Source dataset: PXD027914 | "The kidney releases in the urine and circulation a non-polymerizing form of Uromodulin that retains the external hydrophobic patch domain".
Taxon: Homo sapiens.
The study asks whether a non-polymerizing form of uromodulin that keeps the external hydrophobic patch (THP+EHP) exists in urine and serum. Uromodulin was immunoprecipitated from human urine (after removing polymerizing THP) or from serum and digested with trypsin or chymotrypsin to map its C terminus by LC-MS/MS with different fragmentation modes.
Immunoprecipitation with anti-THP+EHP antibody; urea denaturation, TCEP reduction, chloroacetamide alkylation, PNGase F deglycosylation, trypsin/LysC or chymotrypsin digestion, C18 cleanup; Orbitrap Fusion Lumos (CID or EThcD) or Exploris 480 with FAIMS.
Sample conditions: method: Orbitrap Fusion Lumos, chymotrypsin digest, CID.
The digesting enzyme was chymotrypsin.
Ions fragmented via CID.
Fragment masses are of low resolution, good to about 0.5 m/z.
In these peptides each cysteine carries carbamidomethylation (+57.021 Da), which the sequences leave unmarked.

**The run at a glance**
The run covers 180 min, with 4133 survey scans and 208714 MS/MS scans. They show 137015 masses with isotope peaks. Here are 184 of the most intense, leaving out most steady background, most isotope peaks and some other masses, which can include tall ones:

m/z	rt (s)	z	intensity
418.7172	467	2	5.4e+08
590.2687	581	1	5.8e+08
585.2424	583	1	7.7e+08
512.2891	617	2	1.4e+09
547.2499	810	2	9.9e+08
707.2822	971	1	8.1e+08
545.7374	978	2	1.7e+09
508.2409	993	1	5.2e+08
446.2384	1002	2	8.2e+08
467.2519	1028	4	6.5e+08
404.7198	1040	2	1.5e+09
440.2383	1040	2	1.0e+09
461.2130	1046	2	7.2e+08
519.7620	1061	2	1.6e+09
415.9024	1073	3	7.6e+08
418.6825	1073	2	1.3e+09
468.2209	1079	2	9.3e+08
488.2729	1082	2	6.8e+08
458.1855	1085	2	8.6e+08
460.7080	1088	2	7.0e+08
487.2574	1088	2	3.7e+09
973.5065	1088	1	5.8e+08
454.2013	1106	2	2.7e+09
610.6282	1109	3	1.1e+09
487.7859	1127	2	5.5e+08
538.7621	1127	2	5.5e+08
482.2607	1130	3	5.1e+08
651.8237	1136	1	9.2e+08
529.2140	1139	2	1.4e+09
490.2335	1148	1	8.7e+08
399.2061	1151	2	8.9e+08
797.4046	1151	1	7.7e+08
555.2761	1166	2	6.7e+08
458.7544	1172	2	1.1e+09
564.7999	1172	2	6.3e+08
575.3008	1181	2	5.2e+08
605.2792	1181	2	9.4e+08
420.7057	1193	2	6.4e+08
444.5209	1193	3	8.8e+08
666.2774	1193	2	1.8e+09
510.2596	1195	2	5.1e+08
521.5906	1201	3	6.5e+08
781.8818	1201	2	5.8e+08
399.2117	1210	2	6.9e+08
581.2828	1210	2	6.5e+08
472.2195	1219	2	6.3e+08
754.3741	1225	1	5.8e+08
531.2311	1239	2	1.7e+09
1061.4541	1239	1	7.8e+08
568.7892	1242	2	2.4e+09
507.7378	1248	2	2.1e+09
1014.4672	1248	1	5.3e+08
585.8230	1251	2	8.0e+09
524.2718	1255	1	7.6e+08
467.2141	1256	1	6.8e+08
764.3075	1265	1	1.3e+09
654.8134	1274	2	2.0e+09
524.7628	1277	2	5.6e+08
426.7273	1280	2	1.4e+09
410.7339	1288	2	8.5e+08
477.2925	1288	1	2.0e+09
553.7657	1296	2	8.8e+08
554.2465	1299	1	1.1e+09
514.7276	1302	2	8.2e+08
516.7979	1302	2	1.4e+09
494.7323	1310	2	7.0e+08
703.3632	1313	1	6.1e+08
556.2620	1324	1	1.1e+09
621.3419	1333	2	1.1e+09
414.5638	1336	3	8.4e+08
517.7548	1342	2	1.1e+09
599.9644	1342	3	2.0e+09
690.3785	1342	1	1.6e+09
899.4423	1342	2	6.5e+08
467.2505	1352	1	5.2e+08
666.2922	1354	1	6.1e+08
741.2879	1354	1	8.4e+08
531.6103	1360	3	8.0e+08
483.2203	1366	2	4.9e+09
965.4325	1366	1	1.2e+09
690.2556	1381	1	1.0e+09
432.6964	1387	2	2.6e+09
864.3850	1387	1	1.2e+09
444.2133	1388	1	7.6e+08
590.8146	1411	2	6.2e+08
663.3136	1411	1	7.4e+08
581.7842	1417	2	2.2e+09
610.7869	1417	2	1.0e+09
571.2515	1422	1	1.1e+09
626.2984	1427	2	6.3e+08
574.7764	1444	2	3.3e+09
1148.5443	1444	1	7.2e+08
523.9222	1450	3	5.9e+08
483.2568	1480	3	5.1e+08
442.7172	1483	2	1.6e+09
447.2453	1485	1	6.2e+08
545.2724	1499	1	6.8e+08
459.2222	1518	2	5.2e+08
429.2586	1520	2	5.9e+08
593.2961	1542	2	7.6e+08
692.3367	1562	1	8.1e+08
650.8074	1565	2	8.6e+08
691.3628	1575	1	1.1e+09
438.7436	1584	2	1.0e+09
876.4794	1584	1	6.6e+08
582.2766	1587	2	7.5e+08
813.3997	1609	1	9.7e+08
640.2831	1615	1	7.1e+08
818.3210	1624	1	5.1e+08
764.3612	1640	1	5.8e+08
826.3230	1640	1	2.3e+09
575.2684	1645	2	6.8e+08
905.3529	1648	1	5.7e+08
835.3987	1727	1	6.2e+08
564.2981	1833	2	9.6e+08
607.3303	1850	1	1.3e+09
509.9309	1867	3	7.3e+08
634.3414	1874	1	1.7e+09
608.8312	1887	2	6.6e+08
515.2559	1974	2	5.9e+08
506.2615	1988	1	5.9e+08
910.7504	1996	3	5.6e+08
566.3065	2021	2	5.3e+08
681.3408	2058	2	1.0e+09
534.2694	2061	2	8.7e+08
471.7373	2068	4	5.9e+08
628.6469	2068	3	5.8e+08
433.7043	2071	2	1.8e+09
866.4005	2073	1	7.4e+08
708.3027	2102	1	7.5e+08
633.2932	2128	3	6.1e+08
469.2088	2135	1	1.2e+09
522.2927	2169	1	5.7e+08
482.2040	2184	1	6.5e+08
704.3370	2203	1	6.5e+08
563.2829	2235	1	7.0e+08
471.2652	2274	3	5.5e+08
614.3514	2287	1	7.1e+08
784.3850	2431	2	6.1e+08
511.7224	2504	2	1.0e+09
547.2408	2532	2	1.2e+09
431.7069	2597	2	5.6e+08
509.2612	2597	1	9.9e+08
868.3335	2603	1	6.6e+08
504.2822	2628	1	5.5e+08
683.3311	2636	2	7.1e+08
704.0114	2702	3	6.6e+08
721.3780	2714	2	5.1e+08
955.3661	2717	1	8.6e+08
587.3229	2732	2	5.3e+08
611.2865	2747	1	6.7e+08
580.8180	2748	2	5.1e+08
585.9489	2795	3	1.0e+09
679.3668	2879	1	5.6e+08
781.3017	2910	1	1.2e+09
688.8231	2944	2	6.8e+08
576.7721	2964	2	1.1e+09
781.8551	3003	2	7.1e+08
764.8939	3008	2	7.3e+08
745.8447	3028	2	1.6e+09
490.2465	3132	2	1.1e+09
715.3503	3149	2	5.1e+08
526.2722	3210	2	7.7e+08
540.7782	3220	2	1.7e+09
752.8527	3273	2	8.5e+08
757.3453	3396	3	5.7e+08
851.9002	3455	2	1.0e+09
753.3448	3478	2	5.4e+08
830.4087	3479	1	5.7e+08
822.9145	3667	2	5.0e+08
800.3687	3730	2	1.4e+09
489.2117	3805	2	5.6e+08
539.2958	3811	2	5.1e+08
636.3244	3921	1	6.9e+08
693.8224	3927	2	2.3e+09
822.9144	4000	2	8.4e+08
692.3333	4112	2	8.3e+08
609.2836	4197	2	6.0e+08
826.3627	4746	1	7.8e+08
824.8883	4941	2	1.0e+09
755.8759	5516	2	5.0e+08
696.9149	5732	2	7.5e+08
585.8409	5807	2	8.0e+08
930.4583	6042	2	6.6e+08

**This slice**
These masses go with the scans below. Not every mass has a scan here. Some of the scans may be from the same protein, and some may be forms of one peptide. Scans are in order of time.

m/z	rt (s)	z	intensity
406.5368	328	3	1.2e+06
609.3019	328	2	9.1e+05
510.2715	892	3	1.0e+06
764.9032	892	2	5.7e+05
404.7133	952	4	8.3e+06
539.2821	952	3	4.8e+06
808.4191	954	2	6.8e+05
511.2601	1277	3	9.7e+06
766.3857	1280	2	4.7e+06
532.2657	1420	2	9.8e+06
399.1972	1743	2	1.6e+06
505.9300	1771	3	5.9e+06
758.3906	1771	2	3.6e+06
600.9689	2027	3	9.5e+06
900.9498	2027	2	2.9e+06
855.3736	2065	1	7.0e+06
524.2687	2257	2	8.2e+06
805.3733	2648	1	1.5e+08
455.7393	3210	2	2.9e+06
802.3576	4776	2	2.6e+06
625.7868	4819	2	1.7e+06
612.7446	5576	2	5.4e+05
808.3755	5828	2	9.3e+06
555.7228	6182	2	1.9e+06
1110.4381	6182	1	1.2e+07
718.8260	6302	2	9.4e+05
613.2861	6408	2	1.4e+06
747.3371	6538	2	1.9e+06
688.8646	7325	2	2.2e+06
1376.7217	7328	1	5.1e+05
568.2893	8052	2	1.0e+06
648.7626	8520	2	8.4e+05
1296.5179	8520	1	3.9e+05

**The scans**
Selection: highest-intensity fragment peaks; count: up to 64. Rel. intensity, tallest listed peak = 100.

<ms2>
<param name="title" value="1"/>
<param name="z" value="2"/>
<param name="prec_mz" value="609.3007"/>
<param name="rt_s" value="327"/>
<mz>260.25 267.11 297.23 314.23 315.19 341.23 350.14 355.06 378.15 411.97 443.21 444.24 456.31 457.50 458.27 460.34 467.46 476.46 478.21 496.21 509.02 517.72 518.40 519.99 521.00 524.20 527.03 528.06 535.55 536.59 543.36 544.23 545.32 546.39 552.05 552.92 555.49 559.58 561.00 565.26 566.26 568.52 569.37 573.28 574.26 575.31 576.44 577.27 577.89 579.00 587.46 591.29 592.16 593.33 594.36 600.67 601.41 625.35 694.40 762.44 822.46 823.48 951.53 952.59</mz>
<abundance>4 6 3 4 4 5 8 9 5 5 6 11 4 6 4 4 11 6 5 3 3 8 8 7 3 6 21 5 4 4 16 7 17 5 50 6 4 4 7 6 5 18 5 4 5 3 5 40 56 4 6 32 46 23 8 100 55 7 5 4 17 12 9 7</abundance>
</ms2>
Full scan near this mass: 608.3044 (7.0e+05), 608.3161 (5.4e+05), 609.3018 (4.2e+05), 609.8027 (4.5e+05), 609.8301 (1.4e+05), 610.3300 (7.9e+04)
Likeliest peptide: DRIAHTKETM(+15.99)
Posterior probability: 99%
Alternatives: none
Marked peaks: p-H2O++ at 600.67, y(9)++ at 552.05, b(9)++ at 527.03, b(7) at 822.46, b(8)-H2O++ at 467.46, b(8) at 951.53, y(5) at 625.35, b(8) isotope at 952.59, y(4) at 524.20, y(2) at 267.11, y(3)-H2O at 378.15, b(6) at 694.40, b(4) at 456.31, y(6) at 762.44

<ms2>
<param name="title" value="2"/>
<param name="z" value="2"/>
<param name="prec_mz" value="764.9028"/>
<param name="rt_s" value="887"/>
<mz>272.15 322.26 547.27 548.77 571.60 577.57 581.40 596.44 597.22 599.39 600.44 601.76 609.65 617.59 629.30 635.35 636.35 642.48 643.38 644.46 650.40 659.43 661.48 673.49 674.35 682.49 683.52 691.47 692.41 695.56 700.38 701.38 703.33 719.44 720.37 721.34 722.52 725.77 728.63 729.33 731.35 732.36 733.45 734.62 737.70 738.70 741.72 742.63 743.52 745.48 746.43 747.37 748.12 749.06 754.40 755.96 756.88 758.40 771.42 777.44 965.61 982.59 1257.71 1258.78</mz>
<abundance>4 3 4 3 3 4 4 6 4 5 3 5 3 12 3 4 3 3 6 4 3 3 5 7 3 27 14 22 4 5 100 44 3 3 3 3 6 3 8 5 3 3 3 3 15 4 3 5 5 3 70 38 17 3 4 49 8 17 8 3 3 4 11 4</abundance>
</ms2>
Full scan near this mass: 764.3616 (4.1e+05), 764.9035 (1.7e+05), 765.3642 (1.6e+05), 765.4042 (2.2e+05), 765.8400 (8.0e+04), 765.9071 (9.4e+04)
Likeliest peptide: RDKKNEPNPQRF
Posterior probability: 99%
Alternatives: none
Marked peaks: p-H2O++ at 755.96, b(11)++ at 682.49, y(6) at 758.40, y(10) at 1257.71, b(6) at 771.42, y(5)-H2O at 643.38, y(5) at 661.48, b(6)-NH3 at 754.40, b(8) at 982.59, y(10) isotope at 1258.78, b(2) at 272.15, y(4) at 547.27, y(2) at 322.26, b(8)-NH3 at 965.61, b(5) at 642.48

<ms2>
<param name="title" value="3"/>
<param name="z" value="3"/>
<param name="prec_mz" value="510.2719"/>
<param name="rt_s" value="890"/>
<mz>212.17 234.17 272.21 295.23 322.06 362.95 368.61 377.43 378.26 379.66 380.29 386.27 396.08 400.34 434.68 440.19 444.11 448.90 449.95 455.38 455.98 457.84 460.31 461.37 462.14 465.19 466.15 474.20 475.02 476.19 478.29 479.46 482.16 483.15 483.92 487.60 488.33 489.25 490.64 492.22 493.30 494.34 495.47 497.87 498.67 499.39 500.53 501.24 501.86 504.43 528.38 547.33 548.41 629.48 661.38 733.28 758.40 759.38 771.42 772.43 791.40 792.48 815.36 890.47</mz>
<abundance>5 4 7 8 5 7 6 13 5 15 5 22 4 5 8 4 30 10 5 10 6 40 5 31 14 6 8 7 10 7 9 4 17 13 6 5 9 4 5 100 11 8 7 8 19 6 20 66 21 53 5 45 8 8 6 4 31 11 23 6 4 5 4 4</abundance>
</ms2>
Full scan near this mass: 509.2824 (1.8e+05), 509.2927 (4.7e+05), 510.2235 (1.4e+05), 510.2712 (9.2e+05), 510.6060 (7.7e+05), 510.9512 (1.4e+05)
Same neutral mass as scan 2, at another charge and at about the same time. The peaks in common include scan 2's b(2), b(6), y(4), y(5) and y(6).
Likeliest peptide: RDKKNEPNPQRF
Posterior probability: 99%
Alternatives: none
Marked peaks: b(8)++ at 492.22, y(8)++ at 501.24, p-H2O+++ at 504.43, y(4) at 547.33, y(6) at 758.40, y(7)++ at 444.11, b(6) at 771.42, b(6)++ at 386.27, y(6)++ at 379.66, b(6)-H2O++ or y(9)+++ at 377.43, y(6) isotope at 759.38, b(11)+++ at 455.38, y(10)++ at 629.48, b(7)++ at 434.68, y(4) isotope at 548.41, b(2) at 272.21, b(6) isotope at 772.43, y(5) at 661.38, b(4) at 528.38, b(3) at 400.34

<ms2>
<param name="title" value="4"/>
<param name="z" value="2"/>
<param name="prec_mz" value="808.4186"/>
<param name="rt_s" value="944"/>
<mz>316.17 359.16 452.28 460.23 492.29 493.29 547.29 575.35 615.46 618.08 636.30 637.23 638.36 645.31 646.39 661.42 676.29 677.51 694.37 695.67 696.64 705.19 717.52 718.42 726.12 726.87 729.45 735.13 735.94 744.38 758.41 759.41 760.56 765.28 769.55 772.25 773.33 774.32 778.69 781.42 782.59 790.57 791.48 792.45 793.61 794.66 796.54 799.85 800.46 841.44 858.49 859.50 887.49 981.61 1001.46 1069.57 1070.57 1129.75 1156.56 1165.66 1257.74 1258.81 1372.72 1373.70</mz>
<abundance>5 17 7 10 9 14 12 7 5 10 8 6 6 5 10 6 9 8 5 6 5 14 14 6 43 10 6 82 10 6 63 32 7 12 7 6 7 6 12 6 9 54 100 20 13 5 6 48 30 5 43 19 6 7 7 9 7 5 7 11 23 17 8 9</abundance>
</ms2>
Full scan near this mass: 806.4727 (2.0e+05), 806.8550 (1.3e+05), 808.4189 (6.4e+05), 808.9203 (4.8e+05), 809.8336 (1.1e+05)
Compared with scan 3, this peptide measures about 87.03 Da heavier. Recurring here: that scan's y(4), y(5) and y(6). Moved by the same mass: scan 3's b(2) to 359.16 (b(3) here), b(4) to 615.46 (b(5) here), b(6) to 858.49 (b(7) here).
Likeliest peptide: SRDKKNEPNPQRF
Posterior probability: 99%
Alternatives: none
Marked peaks: y(6) at 758.41, p-H2O++ at 799.85, b(12)++ at 726.12, b(7) at 858.49, y(6) isotope at 759.41, y(10) at 1257.74, b(7) isotope at 859.50, y(10) isotope at 1258.81, b(3) at 359.16, y(4) at 547.29, b(9) at 1069.57, y(8)-H2O++ at 492.29, y(11) isotope at 1373.70, y(11) at 1372.72, y(8) at 1001.46, b(9) isotope at 1070.57, y(5) at 661.42, b(6) at 729.45, y(7) at 887.49, b(7)-NH3 at 841.44, b(5) at 615.46

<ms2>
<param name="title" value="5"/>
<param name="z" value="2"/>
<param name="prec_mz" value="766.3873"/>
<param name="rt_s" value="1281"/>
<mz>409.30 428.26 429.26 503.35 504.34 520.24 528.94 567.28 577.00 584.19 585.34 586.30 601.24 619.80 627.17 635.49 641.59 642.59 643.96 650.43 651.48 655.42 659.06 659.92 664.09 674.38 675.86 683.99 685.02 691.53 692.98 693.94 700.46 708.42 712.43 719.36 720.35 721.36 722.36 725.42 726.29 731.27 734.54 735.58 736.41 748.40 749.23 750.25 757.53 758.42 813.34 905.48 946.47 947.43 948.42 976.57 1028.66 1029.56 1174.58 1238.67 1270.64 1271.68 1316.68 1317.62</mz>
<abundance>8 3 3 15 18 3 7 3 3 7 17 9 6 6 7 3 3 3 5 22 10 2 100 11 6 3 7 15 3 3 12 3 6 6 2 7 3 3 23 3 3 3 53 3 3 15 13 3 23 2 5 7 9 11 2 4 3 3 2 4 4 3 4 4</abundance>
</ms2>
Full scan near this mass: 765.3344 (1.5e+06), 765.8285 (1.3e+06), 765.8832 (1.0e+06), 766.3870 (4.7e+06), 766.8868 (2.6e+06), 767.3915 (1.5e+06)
Likeliest peptide: SQPRHISVAM(+15.99)DKF
Posterior probability: 99%
Alternatives: none
Marked peaks: y(11)++ at 659.06, p-H2O++ at 757.53, b(12)++ at 683.99, y(3) at 409.30, b(8) at 905.48, b(6) at 719.36, y(5) at 627.17, y(6)-H2O at 708.42, y(7) at 813.34, y(11) at 1316.68, b(9) at 976.57, b(11) at 1238.67, y(11) isotope at 1317.62, y(6) at 726.29, b(6) isotope at 720.35

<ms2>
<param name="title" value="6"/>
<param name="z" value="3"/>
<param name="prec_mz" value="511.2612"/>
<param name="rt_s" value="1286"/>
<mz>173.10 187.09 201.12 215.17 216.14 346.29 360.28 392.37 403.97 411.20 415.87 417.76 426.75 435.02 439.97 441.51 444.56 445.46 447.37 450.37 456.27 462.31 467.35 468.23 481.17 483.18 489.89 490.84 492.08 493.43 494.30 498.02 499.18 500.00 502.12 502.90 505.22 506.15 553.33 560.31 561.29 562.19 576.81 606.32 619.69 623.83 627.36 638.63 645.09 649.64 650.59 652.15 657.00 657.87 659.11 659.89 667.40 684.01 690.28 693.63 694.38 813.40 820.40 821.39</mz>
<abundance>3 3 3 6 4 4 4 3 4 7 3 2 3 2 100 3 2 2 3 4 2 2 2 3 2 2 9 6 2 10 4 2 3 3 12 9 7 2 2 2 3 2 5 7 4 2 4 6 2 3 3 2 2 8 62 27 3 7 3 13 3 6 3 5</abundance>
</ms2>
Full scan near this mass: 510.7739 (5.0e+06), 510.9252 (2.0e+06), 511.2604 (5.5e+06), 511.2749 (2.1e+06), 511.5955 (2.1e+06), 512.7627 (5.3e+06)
Same neutral mass as scan 5, at another charge and at about the same time. Shared peaks include that scan's y(5), y(7) and y(11)++.
Likeliest peptide: SQPRHISVAM(+15.99)DKF
Posterior probability: 99%
Alternatives: none
Marked peaks: y(11)+++ at 439.97, y(11)++ at 659.11, b(5) at 606.32, y(7) at 813.40, y(5) at 627.36

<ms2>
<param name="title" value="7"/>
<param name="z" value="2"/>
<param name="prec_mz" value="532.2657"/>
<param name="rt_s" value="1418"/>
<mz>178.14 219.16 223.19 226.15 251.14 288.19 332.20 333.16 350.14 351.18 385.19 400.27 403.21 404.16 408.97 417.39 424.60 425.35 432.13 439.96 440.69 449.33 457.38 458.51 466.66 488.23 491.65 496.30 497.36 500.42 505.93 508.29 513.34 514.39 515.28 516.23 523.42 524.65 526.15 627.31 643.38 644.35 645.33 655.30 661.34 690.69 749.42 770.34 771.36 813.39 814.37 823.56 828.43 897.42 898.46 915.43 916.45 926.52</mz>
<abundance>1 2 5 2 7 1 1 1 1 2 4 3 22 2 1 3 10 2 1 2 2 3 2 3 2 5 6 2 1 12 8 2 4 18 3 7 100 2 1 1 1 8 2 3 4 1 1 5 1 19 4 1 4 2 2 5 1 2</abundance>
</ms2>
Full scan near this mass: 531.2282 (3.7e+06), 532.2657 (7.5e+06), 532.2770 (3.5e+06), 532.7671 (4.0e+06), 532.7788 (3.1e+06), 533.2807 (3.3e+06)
Compared with scan 5, this peptide measures about 468.24 Da lighter. The peaks in common include scan 5's y(7). Moved by the same mass: scan 5's b(6) to 251.14 (b(2) here), b(11) to 770.34 (b(7) here).
Likeliest peptide: HISVAM(+15.99)DKF
Posterior probability: 98%
Alternatives: none
Marked peaks: p-H2O++ at 523.42, y(7) at 813.39, b(2) at 251.14, a(2) at 223.19, b(7) at 770.34, y(7) isotope at 814.37, b(6) at 655.30, y(8) at 926.52, b(7) isotope at 771.36

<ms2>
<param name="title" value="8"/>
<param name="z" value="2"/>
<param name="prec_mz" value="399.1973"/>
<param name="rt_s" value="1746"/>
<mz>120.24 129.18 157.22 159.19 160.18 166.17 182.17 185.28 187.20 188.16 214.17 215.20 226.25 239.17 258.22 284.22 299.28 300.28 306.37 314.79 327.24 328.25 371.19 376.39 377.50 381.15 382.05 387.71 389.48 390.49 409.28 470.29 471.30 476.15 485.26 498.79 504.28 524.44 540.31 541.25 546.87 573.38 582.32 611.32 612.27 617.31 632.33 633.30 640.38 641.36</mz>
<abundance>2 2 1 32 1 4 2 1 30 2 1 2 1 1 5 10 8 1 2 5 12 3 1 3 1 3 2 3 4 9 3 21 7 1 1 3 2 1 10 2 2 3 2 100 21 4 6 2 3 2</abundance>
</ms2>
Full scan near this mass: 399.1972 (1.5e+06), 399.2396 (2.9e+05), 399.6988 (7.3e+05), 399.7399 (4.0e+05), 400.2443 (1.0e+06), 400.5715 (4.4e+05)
Likeliest peptide: SVAMDKF
Posterior probability: 99%
Alternatives: none
Marked peaks: y(5) at 611.32, a(2) at 159.19, b(2) at 187.20, y(5) isotope at 612.27, y(4) at 540.31, p-H2O++ at 390.49, b(6) at 632.33, b(3) at 258.22, y(1) at 166.17, y(3) at 409.28, y(4) isotope at 541.25, b(6) isotope at 633.30

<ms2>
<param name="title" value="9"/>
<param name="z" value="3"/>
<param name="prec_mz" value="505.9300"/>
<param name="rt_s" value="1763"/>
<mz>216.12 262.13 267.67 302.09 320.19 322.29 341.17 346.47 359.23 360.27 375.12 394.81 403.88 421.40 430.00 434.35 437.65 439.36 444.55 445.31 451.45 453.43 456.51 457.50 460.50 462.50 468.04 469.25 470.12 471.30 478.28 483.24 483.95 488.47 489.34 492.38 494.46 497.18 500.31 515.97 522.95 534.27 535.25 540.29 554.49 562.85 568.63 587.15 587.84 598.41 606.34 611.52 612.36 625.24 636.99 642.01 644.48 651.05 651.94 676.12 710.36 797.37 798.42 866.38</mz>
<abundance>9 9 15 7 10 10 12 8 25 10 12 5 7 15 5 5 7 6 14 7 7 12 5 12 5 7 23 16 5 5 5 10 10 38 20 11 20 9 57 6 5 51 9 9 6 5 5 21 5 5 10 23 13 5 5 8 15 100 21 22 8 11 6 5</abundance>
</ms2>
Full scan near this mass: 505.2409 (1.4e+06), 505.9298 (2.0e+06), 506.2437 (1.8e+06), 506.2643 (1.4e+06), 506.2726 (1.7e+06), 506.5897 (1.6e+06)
Against scan 5, this peptide measures about 15.99 Da lighter. Shifted by that mass, divided by the ion's charge: scan 5's b(12)++ to 676.12, y(6) to 710.36, y(7) to 797.37, y(11)++ to 651.05.
Likeliest peptide: SQPRHISVAMDKF
Posterior probability: 99%
Alternatives: none
Marked peaks: y(11)++ at 651.05, p-H2O+++ at 500.31, b(9)++ at 488.47, b(12)++ at 676.12, b(8)++ at 453.43, y(7) at 797.37, b(5) at 606.34, b(2) at 216.12, y(4) at 540.29, y(6) at 710.36, b(7)++ at 403.88, y(7) isotope at 798.42, b(10)++ at 554.49

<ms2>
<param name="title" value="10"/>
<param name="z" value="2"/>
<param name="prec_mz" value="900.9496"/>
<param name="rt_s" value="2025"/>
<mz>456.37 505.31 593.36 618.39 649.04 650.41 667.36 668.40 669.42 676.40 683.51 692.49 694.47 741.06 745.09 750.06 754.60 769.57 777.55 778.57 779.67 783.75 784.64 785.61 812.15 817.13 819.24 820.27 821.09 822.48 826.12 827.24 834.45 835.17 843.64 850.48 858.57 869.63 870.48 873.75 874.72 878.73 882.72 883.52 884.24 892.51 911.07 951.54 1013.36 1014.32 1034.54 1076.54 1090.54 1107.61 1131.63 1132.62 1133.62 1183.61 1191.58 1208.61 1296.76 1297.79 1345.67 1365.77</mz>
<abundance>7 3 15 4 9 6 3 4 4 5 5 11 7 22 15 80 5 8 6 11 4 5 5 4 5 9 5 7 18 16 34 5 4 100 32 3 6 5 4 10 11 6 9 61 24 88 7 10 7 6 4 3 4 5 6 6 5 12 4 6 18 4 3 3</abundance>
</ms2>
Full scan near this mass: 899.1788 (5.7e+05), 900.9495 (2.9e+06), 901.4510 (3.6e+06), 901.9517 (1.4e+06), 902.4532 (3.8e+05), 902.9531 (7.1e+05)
Against scan 1, the neutral mass is about 583.30 Da heavier. Shared peaks include that scan's b(4), b(6), b(7) and b(8). Shifted by that mass, divided by the ion's charge: scan 1's y(2) to 850.48 (y(8) here), y(4) to 1107.61 (y(10) here), y(5) to 1208.61 (y(11) here), y(6) to 1345.67 (y(12) here), y(9)++ to 843.64 (y(15)++ here).
Likeliest peptide: DRIAHTKETMLSDGLN
Posterior probability: 99%
Alternatives: none
Marked peaks: b(15)++ at 835.17, b(13)++ at 750.06, b(15)-H2O++ at 826.12, y(15)++ at 843.64, b(13)-H2O++ at 741.06, b(11) at 1296.76, b(7) at 822.48, b(5) at 593.36, b(10) at 1183.61, b(14)++ at 778.57, b(12)++ at 692.49, b(8) at 951.54, b(11)++ at 649.04, b(6) at 694.47, b(4) at 456.37, y(11) at 1208.61, b(6)-H2O at 676.40, y(10) at 1107.61, b(9)-H2O at 1034.54, y(11)-NH3 at 1191.58, y(6) at 618.39, b(11) isotope at 1297.79, y(10)-NH3 at 1090.54, b(12)-H2O at 1365.77, y(8) at 850.48, y(5) at 505.31, y(12) at 1345.67

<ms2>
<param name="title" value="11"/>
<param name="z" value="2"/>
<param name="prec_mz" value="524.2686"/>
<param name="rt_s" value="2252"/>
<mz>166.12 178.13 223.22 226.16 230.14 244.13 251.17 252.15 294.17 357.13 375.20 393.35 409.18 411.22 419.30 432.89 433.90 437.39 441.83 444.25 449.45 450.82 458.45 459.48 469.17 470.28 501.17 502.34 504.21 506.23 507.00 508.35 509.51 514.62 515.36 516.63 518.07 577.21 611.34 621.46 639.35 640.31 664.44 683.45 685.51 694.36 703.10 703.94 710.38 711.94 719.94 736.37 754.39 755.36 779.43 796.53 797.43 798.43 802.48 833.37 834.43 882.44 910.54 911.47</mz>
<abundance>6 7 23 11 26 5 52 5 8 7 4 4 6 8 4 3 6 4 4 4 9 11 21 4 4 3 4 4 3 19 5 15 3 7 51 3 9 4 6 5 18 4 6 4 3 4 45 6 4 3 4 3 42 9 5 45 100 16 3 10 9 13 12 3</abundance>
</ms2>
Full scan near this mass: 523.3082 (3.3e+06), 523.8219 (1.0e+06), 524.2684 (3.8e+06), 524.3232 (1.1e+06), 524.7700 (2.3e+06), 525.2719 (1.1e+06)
Relative to scan 7, the neutral mass is about 15.99 Da lighter. The peaks in common include scan 7's b(2). Moved by the same mass: scan 7's b(6) to 639.35, b(7) to 754.39, y(7) to 797.43, y(8) to 910.54.
Likeliest peptide: HISVAMDKF
Posterior probability: 99%
Alternatives: none
Marked peaks: y(7) at 797.43, b(2) at 251.17, p-H2O++ at 515.36, b(7) at 754.39, a(2) at 223.22, b(6) at 639.35, y(7) isotope at 798.43, b(5) at 508.35, b(8) at 882.44, y(8) at 910.54, b(7) isotope at 755.36, y(2) at 294.17, y(3) at 409.18, y(1) at 166.12, y(7)-H2O at 779.43, y(6) at 710.38, b(6) isotope at 640.31, b(4) at 437.39, b(4)-H2O at 419.30, b(5) isotope at 509.51, y(8) isotope at 911.47, b(7)-H2O at 736.37

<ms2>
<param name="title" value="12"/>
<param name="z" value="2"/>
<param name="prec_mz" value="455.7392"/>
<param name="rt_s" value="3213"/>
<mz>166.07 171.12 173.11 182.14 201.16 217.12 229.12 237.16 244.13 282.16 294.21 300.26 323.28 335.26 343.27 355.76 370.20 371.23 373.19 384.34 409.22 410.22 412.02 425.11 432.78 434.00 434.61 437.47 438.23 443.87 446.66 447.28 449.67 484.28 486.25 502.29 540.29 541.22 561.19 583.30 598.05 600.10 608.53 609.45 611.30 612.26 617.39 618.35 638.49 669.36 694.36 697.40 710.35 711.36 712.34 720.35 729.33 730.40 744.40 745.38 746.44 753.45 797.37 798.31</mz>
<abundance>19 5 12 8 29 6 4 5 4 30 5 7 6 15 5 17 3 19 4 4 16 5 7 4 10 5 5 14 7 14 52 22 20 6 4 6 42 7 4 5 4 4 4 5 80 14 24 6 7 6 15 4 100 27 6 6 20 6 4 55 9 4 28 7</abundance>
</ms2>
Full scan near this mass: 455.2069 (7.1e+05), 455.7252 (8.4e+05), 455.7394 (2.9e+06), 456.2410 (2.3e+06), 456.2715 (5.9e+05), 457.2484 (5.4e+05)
Relative to scan 8, this peptide measures about 113.08 Da heavier. Recurring here: that scan's y(1), y(3), y(4) and y(5). Moved by the same mass: that scan's b(2) to 300.26 (b(3) here), b(3) to 371.23 (b(4) here), b(6) to 745.38 (b(7) here).
Likeliest peptide: ISVAMDKF
Posterior probability: 99%
Alternatives: none
Marked peaks: y(6) at 710.35, y(5) at 611.30, b(7) at 745.38, p-H2O++ at 446.66, y(4) at 540.29, b(3)-H2O at 282.16, b(2) at 201.16, y(7) at 797.37, y(6) isotope at 711.36, b(6) at 617.39, y(1) at 166.07, b(4) at 371.23, y(6)++ at 355.76, y(3) at 409.22, y(5) isotope at 612.26, a(2) at 173.11, b(7) isotope at 746.44, y(4) isotope at 541.22, y(7) isotope at 798.31, b(3) at 300.26, b(5)-H2O at 484.28, b(5) at 502.29, b(6) isotope at 618.35, a(4) at 343.27, y(2) at 294.21, y(3) isotope at 410.22

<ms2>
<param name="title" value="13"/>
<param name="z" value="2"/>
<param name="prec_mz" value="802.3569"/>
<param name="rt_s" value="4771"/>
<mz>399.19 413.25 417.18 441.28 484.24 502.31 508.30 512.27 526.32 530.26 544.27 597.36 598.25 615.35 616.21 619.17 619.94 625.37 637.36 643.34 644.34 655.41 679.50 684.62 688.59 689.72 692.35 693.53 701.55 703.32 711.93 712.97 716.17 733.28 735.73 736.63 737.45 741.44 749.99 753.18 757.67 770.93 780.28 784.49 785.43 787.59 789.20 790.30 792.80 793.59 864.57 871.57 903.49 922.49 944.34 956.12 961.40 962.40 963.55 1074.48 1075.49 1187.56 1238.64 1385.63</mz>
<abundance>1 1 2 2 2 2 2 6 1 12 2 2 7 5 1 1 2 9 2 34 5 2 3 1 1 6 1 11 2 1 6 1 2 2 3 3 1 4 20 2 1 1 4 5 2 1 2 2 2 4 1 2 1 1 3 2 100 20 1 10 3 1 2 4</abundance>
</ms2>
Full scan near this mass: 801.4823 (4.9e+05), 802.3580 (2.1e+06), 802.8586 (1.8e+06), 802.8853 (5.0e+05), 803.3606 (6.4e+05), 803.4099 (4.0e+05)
Likeliest peptide: SDVDLIPMNDHNAY
Posterior probability: 99%
Alternatives: none
Marked peaks: y(8) at 961.40, b(6) at 643.34, y(8) isotope at 962.40, y(13)-H2O++ at 749.99, b(5) at 530.26, y(9) at 1074.48, b(6)-H2O at 625.37, b(5)-H2O at 512.27, b(13)++ at 711.93, b(6) isotope at 644.34, a(6) at 615.35, p-H2O++ at 793.59, y(9) isotope at 1075.49, y(8)-NH3 at 944.34, b(4) at 417.18, y(6)-NH3 at 716.17

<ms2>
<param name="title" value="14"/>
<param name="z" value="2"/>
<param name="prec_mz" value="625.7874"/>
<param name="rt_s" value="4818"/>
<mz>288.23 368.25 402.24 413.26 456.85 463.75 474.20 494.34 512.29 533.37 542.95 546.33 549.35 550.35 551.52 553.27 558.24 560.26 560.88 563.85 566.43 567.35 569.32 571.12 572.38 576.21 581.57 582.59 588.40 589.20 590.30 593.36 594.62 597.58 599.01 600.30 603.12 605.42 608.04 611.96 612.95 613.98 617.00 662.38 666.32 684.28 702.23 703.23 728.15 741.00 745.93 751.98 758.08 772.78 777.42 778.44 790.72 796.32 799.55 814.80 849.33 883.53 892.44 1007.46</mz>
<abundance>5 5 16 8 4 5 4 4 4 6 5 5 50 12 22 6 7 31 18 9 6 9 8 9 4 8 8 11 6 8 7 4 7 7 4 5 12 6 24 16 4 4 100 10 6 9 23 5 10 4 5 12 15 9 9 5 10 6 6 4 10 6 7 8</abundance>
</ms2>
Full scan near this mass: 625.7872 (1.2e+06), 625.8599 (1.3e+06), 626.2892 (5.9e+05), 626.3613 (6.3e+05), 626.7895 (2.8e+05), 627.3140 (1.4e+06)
Likeliest peptide: GGEDDDIFNRL
Posterior probability: 85%
Alternatives: GGEDDDIFNRI - 10%
Leucine and isoleucine cannot be told apart here.
Marked peaks (first sequence): p-H2O++ at 617.00, y(4) at 549.35, b(10)++ at 560.26, b(7) at 702.23, y(3) at 402.24, y(4) isotope at 550.35, b(8) at 849.33, y(5) at 662.38, b(7)-H2O at 684.28, y(6) at 777.42, b(6)-H2O at 571.12, b(6) at 589.20, y(8) at 1007.46, y(7) at 892.44, b(7) isotope at 703.23, y(6) isotope at 778.44, y(2) at 288.23, b(5) at 474.20

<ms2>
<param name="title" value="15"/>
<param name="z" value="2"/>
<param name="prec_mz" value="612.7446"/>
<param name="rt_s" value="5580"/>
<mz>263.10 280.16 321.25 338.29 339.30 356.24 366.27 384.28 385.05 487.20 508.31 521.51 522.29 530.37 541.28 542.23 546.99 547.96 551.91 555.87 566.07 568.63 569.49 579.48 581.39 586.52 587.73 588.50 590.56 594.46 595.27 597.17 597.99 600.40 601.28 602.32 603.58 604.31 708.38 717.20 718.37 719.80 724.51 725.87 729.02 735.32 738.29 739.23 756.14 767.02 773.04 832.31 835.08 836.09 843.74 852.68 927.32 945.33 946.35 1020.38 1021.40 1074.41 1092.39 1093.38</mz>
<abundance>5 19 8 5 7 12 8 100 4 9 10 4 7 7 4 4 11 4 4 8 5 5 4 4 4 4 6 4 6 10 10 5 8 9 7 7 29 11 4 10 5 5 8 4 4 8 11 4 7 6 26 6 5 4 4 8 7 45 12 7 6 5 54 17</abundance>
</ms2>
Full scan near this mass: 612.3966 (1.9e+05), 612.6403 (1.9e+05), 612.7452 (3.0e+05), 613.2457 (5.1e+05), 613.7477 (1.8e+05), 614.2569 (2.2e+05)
Likeliest peptide: GWGGEDDDIFN
Posterior probability: 99%
Alternatives: none
Marked peaks: b(10) at 1092.39, b(9) at 945.33, p-H2O++ at 603.58, y(2) at 280.16, b(10) isotope at 1093.38, b(9) isotope at 946.35, y(6) at 738.29, b(7) at 717.20, y(4) at 508.31, b(5) at 487.20, b(6) at 602.32, b(9)-H2O at 927.32, b(8) at 832.31, b(7) isotope at 718.37, y(2)-NH3 at 263.10, b(10)-H2O at 1074.41, y(6) isotope at 739.23

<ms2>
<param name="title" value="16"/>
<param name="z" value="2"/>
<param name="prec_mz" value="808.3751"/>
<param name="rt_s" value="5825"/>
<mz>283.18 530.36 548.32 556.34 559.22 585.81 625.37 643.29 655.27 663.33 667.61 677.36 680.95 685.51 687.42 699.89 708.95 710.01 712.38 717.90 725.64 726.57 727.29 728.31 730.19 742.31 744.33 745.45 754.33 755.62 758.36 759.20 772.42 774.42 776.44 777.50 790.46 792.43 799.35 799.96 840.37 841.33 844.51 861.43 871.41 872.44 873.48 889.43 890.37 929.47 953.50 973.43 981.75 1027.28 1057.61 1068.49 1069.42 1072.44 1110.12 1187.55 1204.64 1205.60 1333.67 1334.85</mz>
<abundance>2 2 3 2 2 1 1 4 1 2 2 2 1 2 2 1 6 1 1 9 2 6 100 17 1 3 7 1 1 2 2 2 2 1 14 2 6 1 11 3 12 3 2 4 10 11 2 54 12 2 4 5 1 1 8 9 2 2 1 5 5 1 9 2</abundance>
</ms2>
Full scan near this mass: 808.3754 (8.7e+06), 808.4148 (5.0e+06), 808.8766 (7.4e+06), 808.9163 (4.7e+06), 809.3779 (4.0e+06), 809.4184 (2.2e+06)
Likeliest peptide: VFSDVDLIPMNDHN
Posterior probability: 99%
Alternatives: none
Marked peaks: y(6) at 727.29, b(8) at 889.43, y(6) isotope at 728.31, b(7) at 776.44, b(8) isotope at 890.37, y(7) at 840.37, b(8)-NH3 at 872.44, p-H2O++ at 799.35, b(8)-H2O at 871.41, y(9) at 1068.49, a(8) at 861.43, y(8) at 953.50, b(13)++ at 742.31, y(7) isotope at 841.33, b(5) at 548.32, b(7)-H2O at 758.36, y(12)++ at 685.51, b(7) isotope at 777.50, b(8)-NH3 isotope at 873.48, y(9) isotope at 1069.42

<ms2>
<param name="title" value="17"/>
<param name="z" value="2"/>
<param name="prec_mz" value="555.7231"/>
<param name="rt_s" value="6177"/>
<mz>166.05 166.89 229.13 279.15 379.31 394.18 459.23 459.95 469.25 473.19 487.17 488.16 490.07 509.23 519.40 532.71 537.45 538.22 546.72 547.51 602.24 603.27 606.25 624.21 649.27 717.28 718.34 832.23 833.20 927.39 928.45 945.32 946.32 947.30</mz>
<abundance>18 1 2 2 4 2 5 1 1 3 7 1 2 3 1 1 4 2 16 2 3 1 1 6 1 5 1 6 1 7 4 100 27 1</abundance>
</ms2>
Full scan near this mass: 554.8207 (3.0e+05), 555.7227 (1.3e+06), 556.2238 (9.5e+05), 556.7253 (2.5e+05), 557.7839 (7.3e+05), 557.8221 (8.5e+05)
Relative to scan 15, the neutral mass is about 114.04 Da lighter. The peaks in common include that scan's b(5), b(6), b(7), b(8) and b(9). Moved by the same mass: scan 15's y(2) to 166.05 (y(1) here), y(4) to 394.18 (y(3) here), y(6) to 624.21 (y(5) here).
Likeliest peptide: GWGGEDDDIF
Posterior probability: 99%
Alternatives: none
Marked peaks: b(9) at 945.32, b(9) isotope at 946.32, y(1) at 166.05, p-H2O++ at 546.72, b(9)-H2O at 927.39, b(5) at 487.17, b(8) at 832.23, y(5) at 624.21, b(7) at 717.28, a(5) at 459.23, b(9)-H2O isotope at 928.45, y(4) at 509.23, b(6) at 602.24, y(2) at 279.15, y(3) at 394.18, b(8) isotope at 833.20, b(7) isotope at 718.34, b(6) isotope at 603.27, b(5) isotope at 488.16, y(5)-H2O at 606.25

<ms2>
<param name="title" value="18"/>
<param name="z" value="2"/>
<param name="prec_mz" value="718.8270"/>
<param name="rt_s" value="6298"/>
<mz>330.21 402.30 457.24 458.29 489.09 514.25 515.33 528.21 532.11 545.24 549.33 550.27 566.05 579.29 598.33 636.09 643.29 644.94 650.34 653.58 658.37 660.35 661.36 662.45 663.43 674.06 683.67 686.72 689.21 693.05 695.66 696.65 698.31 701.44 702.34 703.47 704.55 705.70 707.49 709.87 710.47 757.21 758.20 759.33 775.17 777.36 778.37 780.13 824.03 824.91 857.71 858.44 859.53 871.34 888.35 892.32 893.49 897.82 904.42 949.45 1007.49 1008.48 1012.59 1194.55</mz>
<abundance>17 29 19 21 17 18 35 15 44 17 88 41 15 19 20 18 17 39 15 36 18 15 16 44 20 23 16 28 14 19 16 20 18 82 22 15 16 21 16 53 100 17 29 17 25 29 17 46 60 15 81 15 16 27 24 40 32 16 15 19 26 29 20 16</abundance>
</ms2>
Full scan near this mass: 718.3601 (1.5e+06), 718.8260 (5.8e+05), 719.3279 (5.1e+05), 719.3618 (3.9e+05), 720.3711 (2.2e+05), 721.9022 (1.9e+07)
Against scan 14, this peptide measures about 186.08 Da heavier. Recurring here: scan 14's y(3), y(4), y(5), y(6), y(7) and y(8). Moved by the same mass, divided by the ion's charge: that scan's b(5) to 660.35 (b(6) here), b(6) to 775.17 (b(7) here), b(7) to 888.35 (b(8) here), b(10)++ to 653.58 (b(11)++ here).
Likeliest peptide: WGGEDDDIFNRL
Posterior probability: 95%
Alternatives: none
Marked peaks: y(4) at 549.33, p-H2O++ at 709.87, y(5) at 662.45, y(4) isotope at 550.27, y(7) at 892.32, b(11)++ at 653.58, y(6) at 777.36, y(3) at 402.30, y(8) at 1007.49, b(7) at 775.17, b(8) at 888.35, y(5) isotope at 663.43, y(6) isotope at 778.37, b(5) at 545.24, b(7)-H2O at 757.21, b(6) at 660.35

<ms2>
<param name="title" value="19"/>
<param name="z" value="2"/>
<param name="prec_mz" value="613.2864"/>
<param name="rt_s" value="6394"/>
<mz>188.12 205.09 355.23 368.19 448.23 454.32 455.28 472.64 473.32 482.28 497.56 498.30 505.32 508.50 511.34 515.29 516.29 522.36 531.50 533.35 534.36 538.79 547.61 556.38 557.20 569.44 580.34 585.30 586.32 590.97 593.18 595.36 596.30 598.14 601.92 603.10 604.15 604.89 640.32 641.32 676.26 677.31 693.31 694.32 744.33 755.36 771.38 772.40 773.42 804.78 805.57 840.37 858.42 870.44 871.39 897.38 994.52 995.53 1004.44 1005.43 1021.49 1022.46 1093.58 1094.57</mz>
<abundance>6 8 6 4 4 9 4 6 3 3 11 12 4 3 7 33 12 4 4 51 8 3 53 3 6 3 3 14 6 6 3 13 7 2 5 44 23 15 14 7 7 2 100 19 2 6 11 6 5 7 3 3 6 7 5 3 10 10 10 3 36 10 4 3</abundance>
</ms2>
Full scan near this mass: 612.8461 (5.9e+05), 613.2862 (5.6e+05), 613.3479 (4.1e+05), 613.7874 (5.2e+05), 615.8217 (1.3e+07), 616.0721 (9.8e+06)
Likeliest peptide: TINGFPNNYW
Posterior probability: 99%
Alternatives: none
Marked peaks: y(5) at 693.31, b(5) at 533.35, b(9) at 1021.49, b(5)-H2O at 515.29, y(5) isotope at 694.32, y(8)-NH3 at 994.52, b(9) isotope at 1022.46, b(9)-NH3 at 1004.44, b(5) isotope at 534.36, y(1) at 205.09, y(5)-NH3 at 676.26, b(8) at 858.42, a(5) at 505.32, b(9)-NH3 isotope at 1005.43, y(7) at 897.38, y(3) at 482.28, b(7) at 744.33, y(5)-NH3 isotope at 677.31

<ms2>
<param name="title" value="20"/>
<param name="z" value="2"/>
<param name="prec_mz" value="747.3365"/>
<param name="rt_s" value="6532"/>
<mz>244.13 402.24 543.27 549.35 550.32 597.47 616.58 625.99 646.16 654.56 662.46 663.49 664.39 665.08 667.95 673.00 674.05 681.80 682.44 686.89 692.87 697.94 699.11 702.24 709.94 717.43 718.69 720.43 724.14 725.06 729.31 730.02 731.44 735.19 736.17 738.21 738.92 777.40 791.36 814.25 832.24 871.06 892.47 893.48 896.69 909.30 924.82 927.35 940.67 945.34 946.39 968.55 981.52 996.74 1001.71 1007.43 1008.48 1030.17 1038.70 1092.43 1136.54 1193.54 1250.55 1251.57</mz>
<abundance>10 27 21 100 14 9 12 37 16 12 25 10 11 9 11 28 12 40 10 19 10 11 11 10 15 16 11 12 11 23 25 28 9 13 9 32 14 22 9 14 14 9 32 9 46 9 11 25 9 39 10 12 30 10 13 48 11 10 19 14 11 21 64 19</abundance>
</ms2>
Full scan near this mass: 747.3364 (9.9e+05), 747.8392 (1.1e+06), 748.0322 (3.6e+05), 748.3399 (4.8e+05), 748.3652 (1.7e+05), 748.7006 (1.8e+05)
Compared with scan 18, the neutral mass is about 57.02 Da heavier. The peaks in common include that scan's y(3), y(4), y(5), y(6), y(7) and y(8). Shifted by that mass, divided by the ion's charge: scan 18's b(7) to 832.24 (b(8) here), b(8) to 945.34 (b(9) here), b(11)++ to 681.80 (b(12)++ here).
Likeliest peptide: GWGGEDDDIFNRL
Posterior probability: 85%
Alternatives: GWGGEDDDIFNRI - 10%
Leucine and isoleucine cannot be told apart here.
Marked peaks (first sequence): y(4) at 549.35, y(11) at 1250.55, y(8) at 1007.43, b(12)++ at 681.80, b(9) at 945.34, y(11)++ at 625.99, y(7) at 892.47, p-H2O++ at 738.21, y(3) at 402.24, y(5) at 662.46, b(9)-H2O at 927.35, y(6) at 777.40, y(10) at 1193.54, y(11) isotope at 1251.57, b(8)-H2O at 814.25, y(4) isotope at 550.32, b(10) at 1092.43, b(8) at 832.24, y(9) at 1136.54, y(8) isotope at 1008.48, b(9) isotope at 946.39, b(2) at 244.13, y(5) isotope at 663.49, y(10)++ at 597.47, y(7) isotope at 893.48

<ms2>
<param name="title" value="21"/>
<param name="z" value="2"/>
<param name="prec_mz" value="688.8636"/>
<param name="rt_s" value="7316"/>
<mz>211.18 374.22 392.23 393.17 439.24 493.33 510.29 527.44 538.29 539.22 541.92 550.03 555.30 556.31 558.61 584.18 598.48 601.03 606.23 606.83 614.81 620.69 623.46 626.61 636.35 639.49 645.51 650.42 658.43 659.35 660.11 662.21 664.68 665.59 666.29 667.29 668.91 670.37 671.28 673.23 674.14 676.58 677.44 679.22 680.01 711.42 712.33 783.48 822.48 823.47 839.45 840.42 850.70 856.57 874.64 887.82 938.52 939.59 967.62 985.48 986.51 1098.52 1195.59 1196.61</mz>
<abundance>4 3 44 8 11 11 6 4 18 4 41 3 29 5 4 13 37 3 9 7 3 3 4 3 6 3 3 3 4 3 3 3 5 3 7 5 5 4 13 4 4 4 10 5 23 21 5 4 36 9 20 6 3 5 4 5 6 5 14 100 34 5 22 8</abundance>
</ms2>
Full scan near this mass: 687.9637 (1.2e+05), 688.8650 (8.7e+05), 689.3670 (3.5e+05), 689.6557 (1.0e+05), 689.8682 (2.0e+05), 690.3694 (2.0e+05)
Likeliest peptide: (-17.03)-QVLDVQRYPLY
Posterior probability: 99%
Alternatives: none
Marked peaks: b(8) at 985.48, y(3) at 392.23, b(9)++ at 541.92, b(10)++ at 598.48, b(7) at 822.48, b(8) isotope at 986.51, y(4) at 555.30, p-H2O++ at 680.01, b(10) at 1195.59, y(5) at 711.42, y(6) at 839.45, b(5) at 538.29, b(8)-H2O at 967.62, y(9)++ at 584.18, b(4) at 439.24, b(8)++ at 493.33, b(7) isotope at 823.47, b(10) isotope at 1196.61, y(3) isotope at 393.17, b(6) at 666.29, y(6) isotope at 840.42, a(5) at 510.29, y(7) at 938.52, y(4) isotope at 556.31, y(5) isotope at 712.33, y(7) isotope at 939.59, y(8)++ at 527.44, b(5) isotope at 539.22, b(2) at 211.18, y(3)-H2O at 374.22

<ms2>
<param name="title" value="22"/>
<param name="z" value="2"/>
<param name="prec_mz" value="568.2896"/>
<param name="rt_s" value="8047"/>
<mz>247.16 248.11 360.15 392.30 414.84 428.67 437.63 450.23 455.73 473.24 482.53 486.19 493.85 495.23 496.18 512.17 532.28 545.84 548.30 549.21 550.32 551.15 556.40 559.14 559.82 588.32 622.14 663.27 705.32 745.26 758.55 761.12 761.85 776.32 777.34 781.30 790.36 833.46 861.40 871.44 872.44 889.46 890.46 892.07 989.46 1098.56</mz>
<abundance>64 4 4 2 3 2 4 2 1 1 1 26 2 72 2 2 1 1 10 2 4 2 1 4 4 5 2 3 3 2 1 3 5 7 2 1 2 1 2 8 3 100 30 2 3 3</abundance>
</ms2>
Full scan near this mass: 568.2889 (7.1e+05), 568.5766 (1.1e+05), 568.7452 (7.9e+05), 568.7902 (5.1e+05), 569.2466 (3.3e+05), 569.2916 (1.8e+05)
Relative to scan 16, the neutral mass is about 480.17 Da lighter. Shared peaks include scan 16's b(5) and b(7). Shifted by that mass: scan 16's y(7) to 360.15 (y(3) here), y(9) to 588.32 (y(5) here).
Likeliest peptide: VFSDVDLIPM
Posterior probability: 99%
Alternatives: none
Marked peaks: y(8) at 889.46, y(2) or b(2) at 247.16, y(8) isotope at 890.46, b(5) at 548.30, b(8)-H2O or y(8)-H2O at 871.44, b(7) at 776.32, y(5) at 588.32, y(3) at 360.15, b(6) at 663.27, a(8) at 861.40, b(5) isotope at 549.21, b(7) isotope at 777.34

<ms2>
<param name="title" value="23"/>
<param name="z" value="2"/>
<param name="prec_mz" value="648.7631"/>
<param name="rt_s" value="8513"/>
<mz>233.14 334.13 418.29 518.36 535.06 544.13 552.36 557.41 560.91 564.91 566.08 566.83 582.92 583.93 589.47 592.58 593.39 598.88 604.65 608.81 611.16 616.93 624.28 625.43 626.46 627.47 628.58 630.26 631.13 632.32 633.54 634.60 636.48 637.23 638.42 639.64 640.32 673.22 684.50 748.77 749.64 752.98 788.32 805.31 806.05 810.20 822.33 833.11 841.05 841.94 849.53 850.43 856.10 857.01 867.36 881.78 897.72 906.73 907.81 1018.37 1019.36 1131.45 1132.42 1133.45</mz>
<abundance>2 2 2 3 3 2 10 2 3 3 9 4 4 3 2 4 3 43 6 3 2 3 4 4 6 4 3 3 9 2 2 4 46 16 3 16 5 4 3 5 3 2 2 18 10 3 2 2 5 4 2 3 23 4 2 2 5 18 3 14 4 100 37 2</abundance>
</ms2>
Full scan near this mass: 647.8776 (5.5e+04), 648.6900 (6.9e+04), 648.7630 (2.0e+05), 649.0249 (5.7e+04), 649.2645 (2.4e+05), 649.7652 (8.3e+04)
Relative to scan 17, the neutral mass is about 186.08 Da heavier. Shared peaks include that scan's y(5). Shifted by that mass: scan 17's b(5) to 673.22 (b(6) here), b(6) to 788.32 (b(7) here), b(8) to 1018.37 (b(9) here), b(9) to 1131.45 (b(10) here).
Likeliest peptide: WGWGGEDDDIF
Posterior probability: 99%
Alternatives: none
Marked peaks: b(10) at 1131.45, b(10) isotope at 1132.42, p-H2O++ at 639.64, b(9) at 1018.37, y(5) at 624.28, b(6) at 673.22, b(9) isotope at 1019.36, y(7) at 810.20, y(8) at 867.36, b(5) at 544.13, b(7) at 788.32

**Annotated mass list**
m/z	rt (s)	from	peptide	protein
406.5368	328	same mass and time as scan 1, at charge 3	DRIAHTKETM(+15.99)	B4GALT1
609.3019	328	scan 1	DRIAHTKETM(+15.99)	B4GALT1
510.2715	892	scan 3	RDKKNEPNPQRF	B4GALT1
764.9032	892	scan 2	RDKKNEPNPQRF	B4GALT1
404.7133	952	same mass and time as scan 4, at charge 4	SRDKKNEPNPQRF	B4GALT1
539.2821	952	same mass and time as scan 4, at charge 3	SRDKKNEPNPQRF	B4GALT1
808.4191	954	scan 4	SRDKKNEPNPQRF	B4GALT1
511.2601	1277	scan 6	SQPRHISVAM(+15.99)DKF	B4GALT1
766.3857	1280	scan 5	SQPRHISVAM(+15.99)DKF	B4GALT1
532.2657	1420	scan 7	HISVAM(+15.99)DKF	B4GALT1
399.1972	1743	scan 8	SVAMDKF	B4GALT1
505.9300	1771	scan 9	SQPRHISVAMDKF	B4GALT1
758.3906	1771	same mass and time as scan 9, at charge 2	SQPRHISVAMDKF	B4GALT1
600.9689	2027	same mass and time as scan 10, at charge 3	DRIAHTKETMLSDGLN	B4GALT1
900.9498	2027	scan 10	DRIAHTKETMLSDGLN	B4GALT1
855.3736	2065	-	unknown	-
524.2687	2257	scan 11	HISVAMDKF	B4GALT1
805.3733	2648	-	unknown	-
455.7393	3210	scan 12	ISVAMDKF	B4GALT1
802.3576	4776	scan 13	SDVDLIPMNDHNAY	B4GALT1
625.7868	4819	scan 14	GGEDDDIFNRL	B4GALT1 (or a close relative)
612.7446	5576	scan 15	GWGGEDDDIFN	B4GALT1 (or a close relative)
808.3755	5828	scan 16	VFSDVDLIPMNDHN	B4GALT1
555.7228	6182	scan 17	GWGGEDDDIF	B4GALT1 (or a close relative)
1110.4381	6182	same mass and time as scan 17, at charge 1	GWGGEDDDIF	B4GALT1 (or a close relative)
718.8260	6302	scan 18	WGGEDDDIFNRL	B4GALT1 (or a close relative)
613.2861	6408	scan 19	TINGFPNNYW	B4GALT1
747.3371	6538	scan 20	GWGGEDDDIFNRL	B4GALT1 (or a close relative)
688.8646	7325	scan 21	(-17.03)-QVLDVQRYPLY	B4GALT1
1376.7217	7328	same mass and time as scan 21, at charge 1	(-17.03)-QVLDVQRYPLY	B4GALT1
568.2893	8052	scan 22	VFSDVDLIPM	B4GALT1
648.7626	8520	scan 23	WGWGGEDDDIF	B4GALT1 (or a close relative)
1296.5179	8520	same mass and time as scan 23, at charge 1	WGWGGEDDDIF	B4GALT1 (or a close relative)

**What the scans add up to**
- Scans 1, 2, 3, 4, 5, 6, 7, 8, 9, 10, 11, 12, 13, 14, 15, 16, 17, 18, 19, 20, 21, 22 and 23: 19 peptides of Beta-1,4-galactosyltransferase 1 (B4GALT1, P15291). These scans cover residues 245-260, 264-276, 299-321, 344-372 and 377-387 of its 398 residues. 6 of the peptides could also come from a close relative.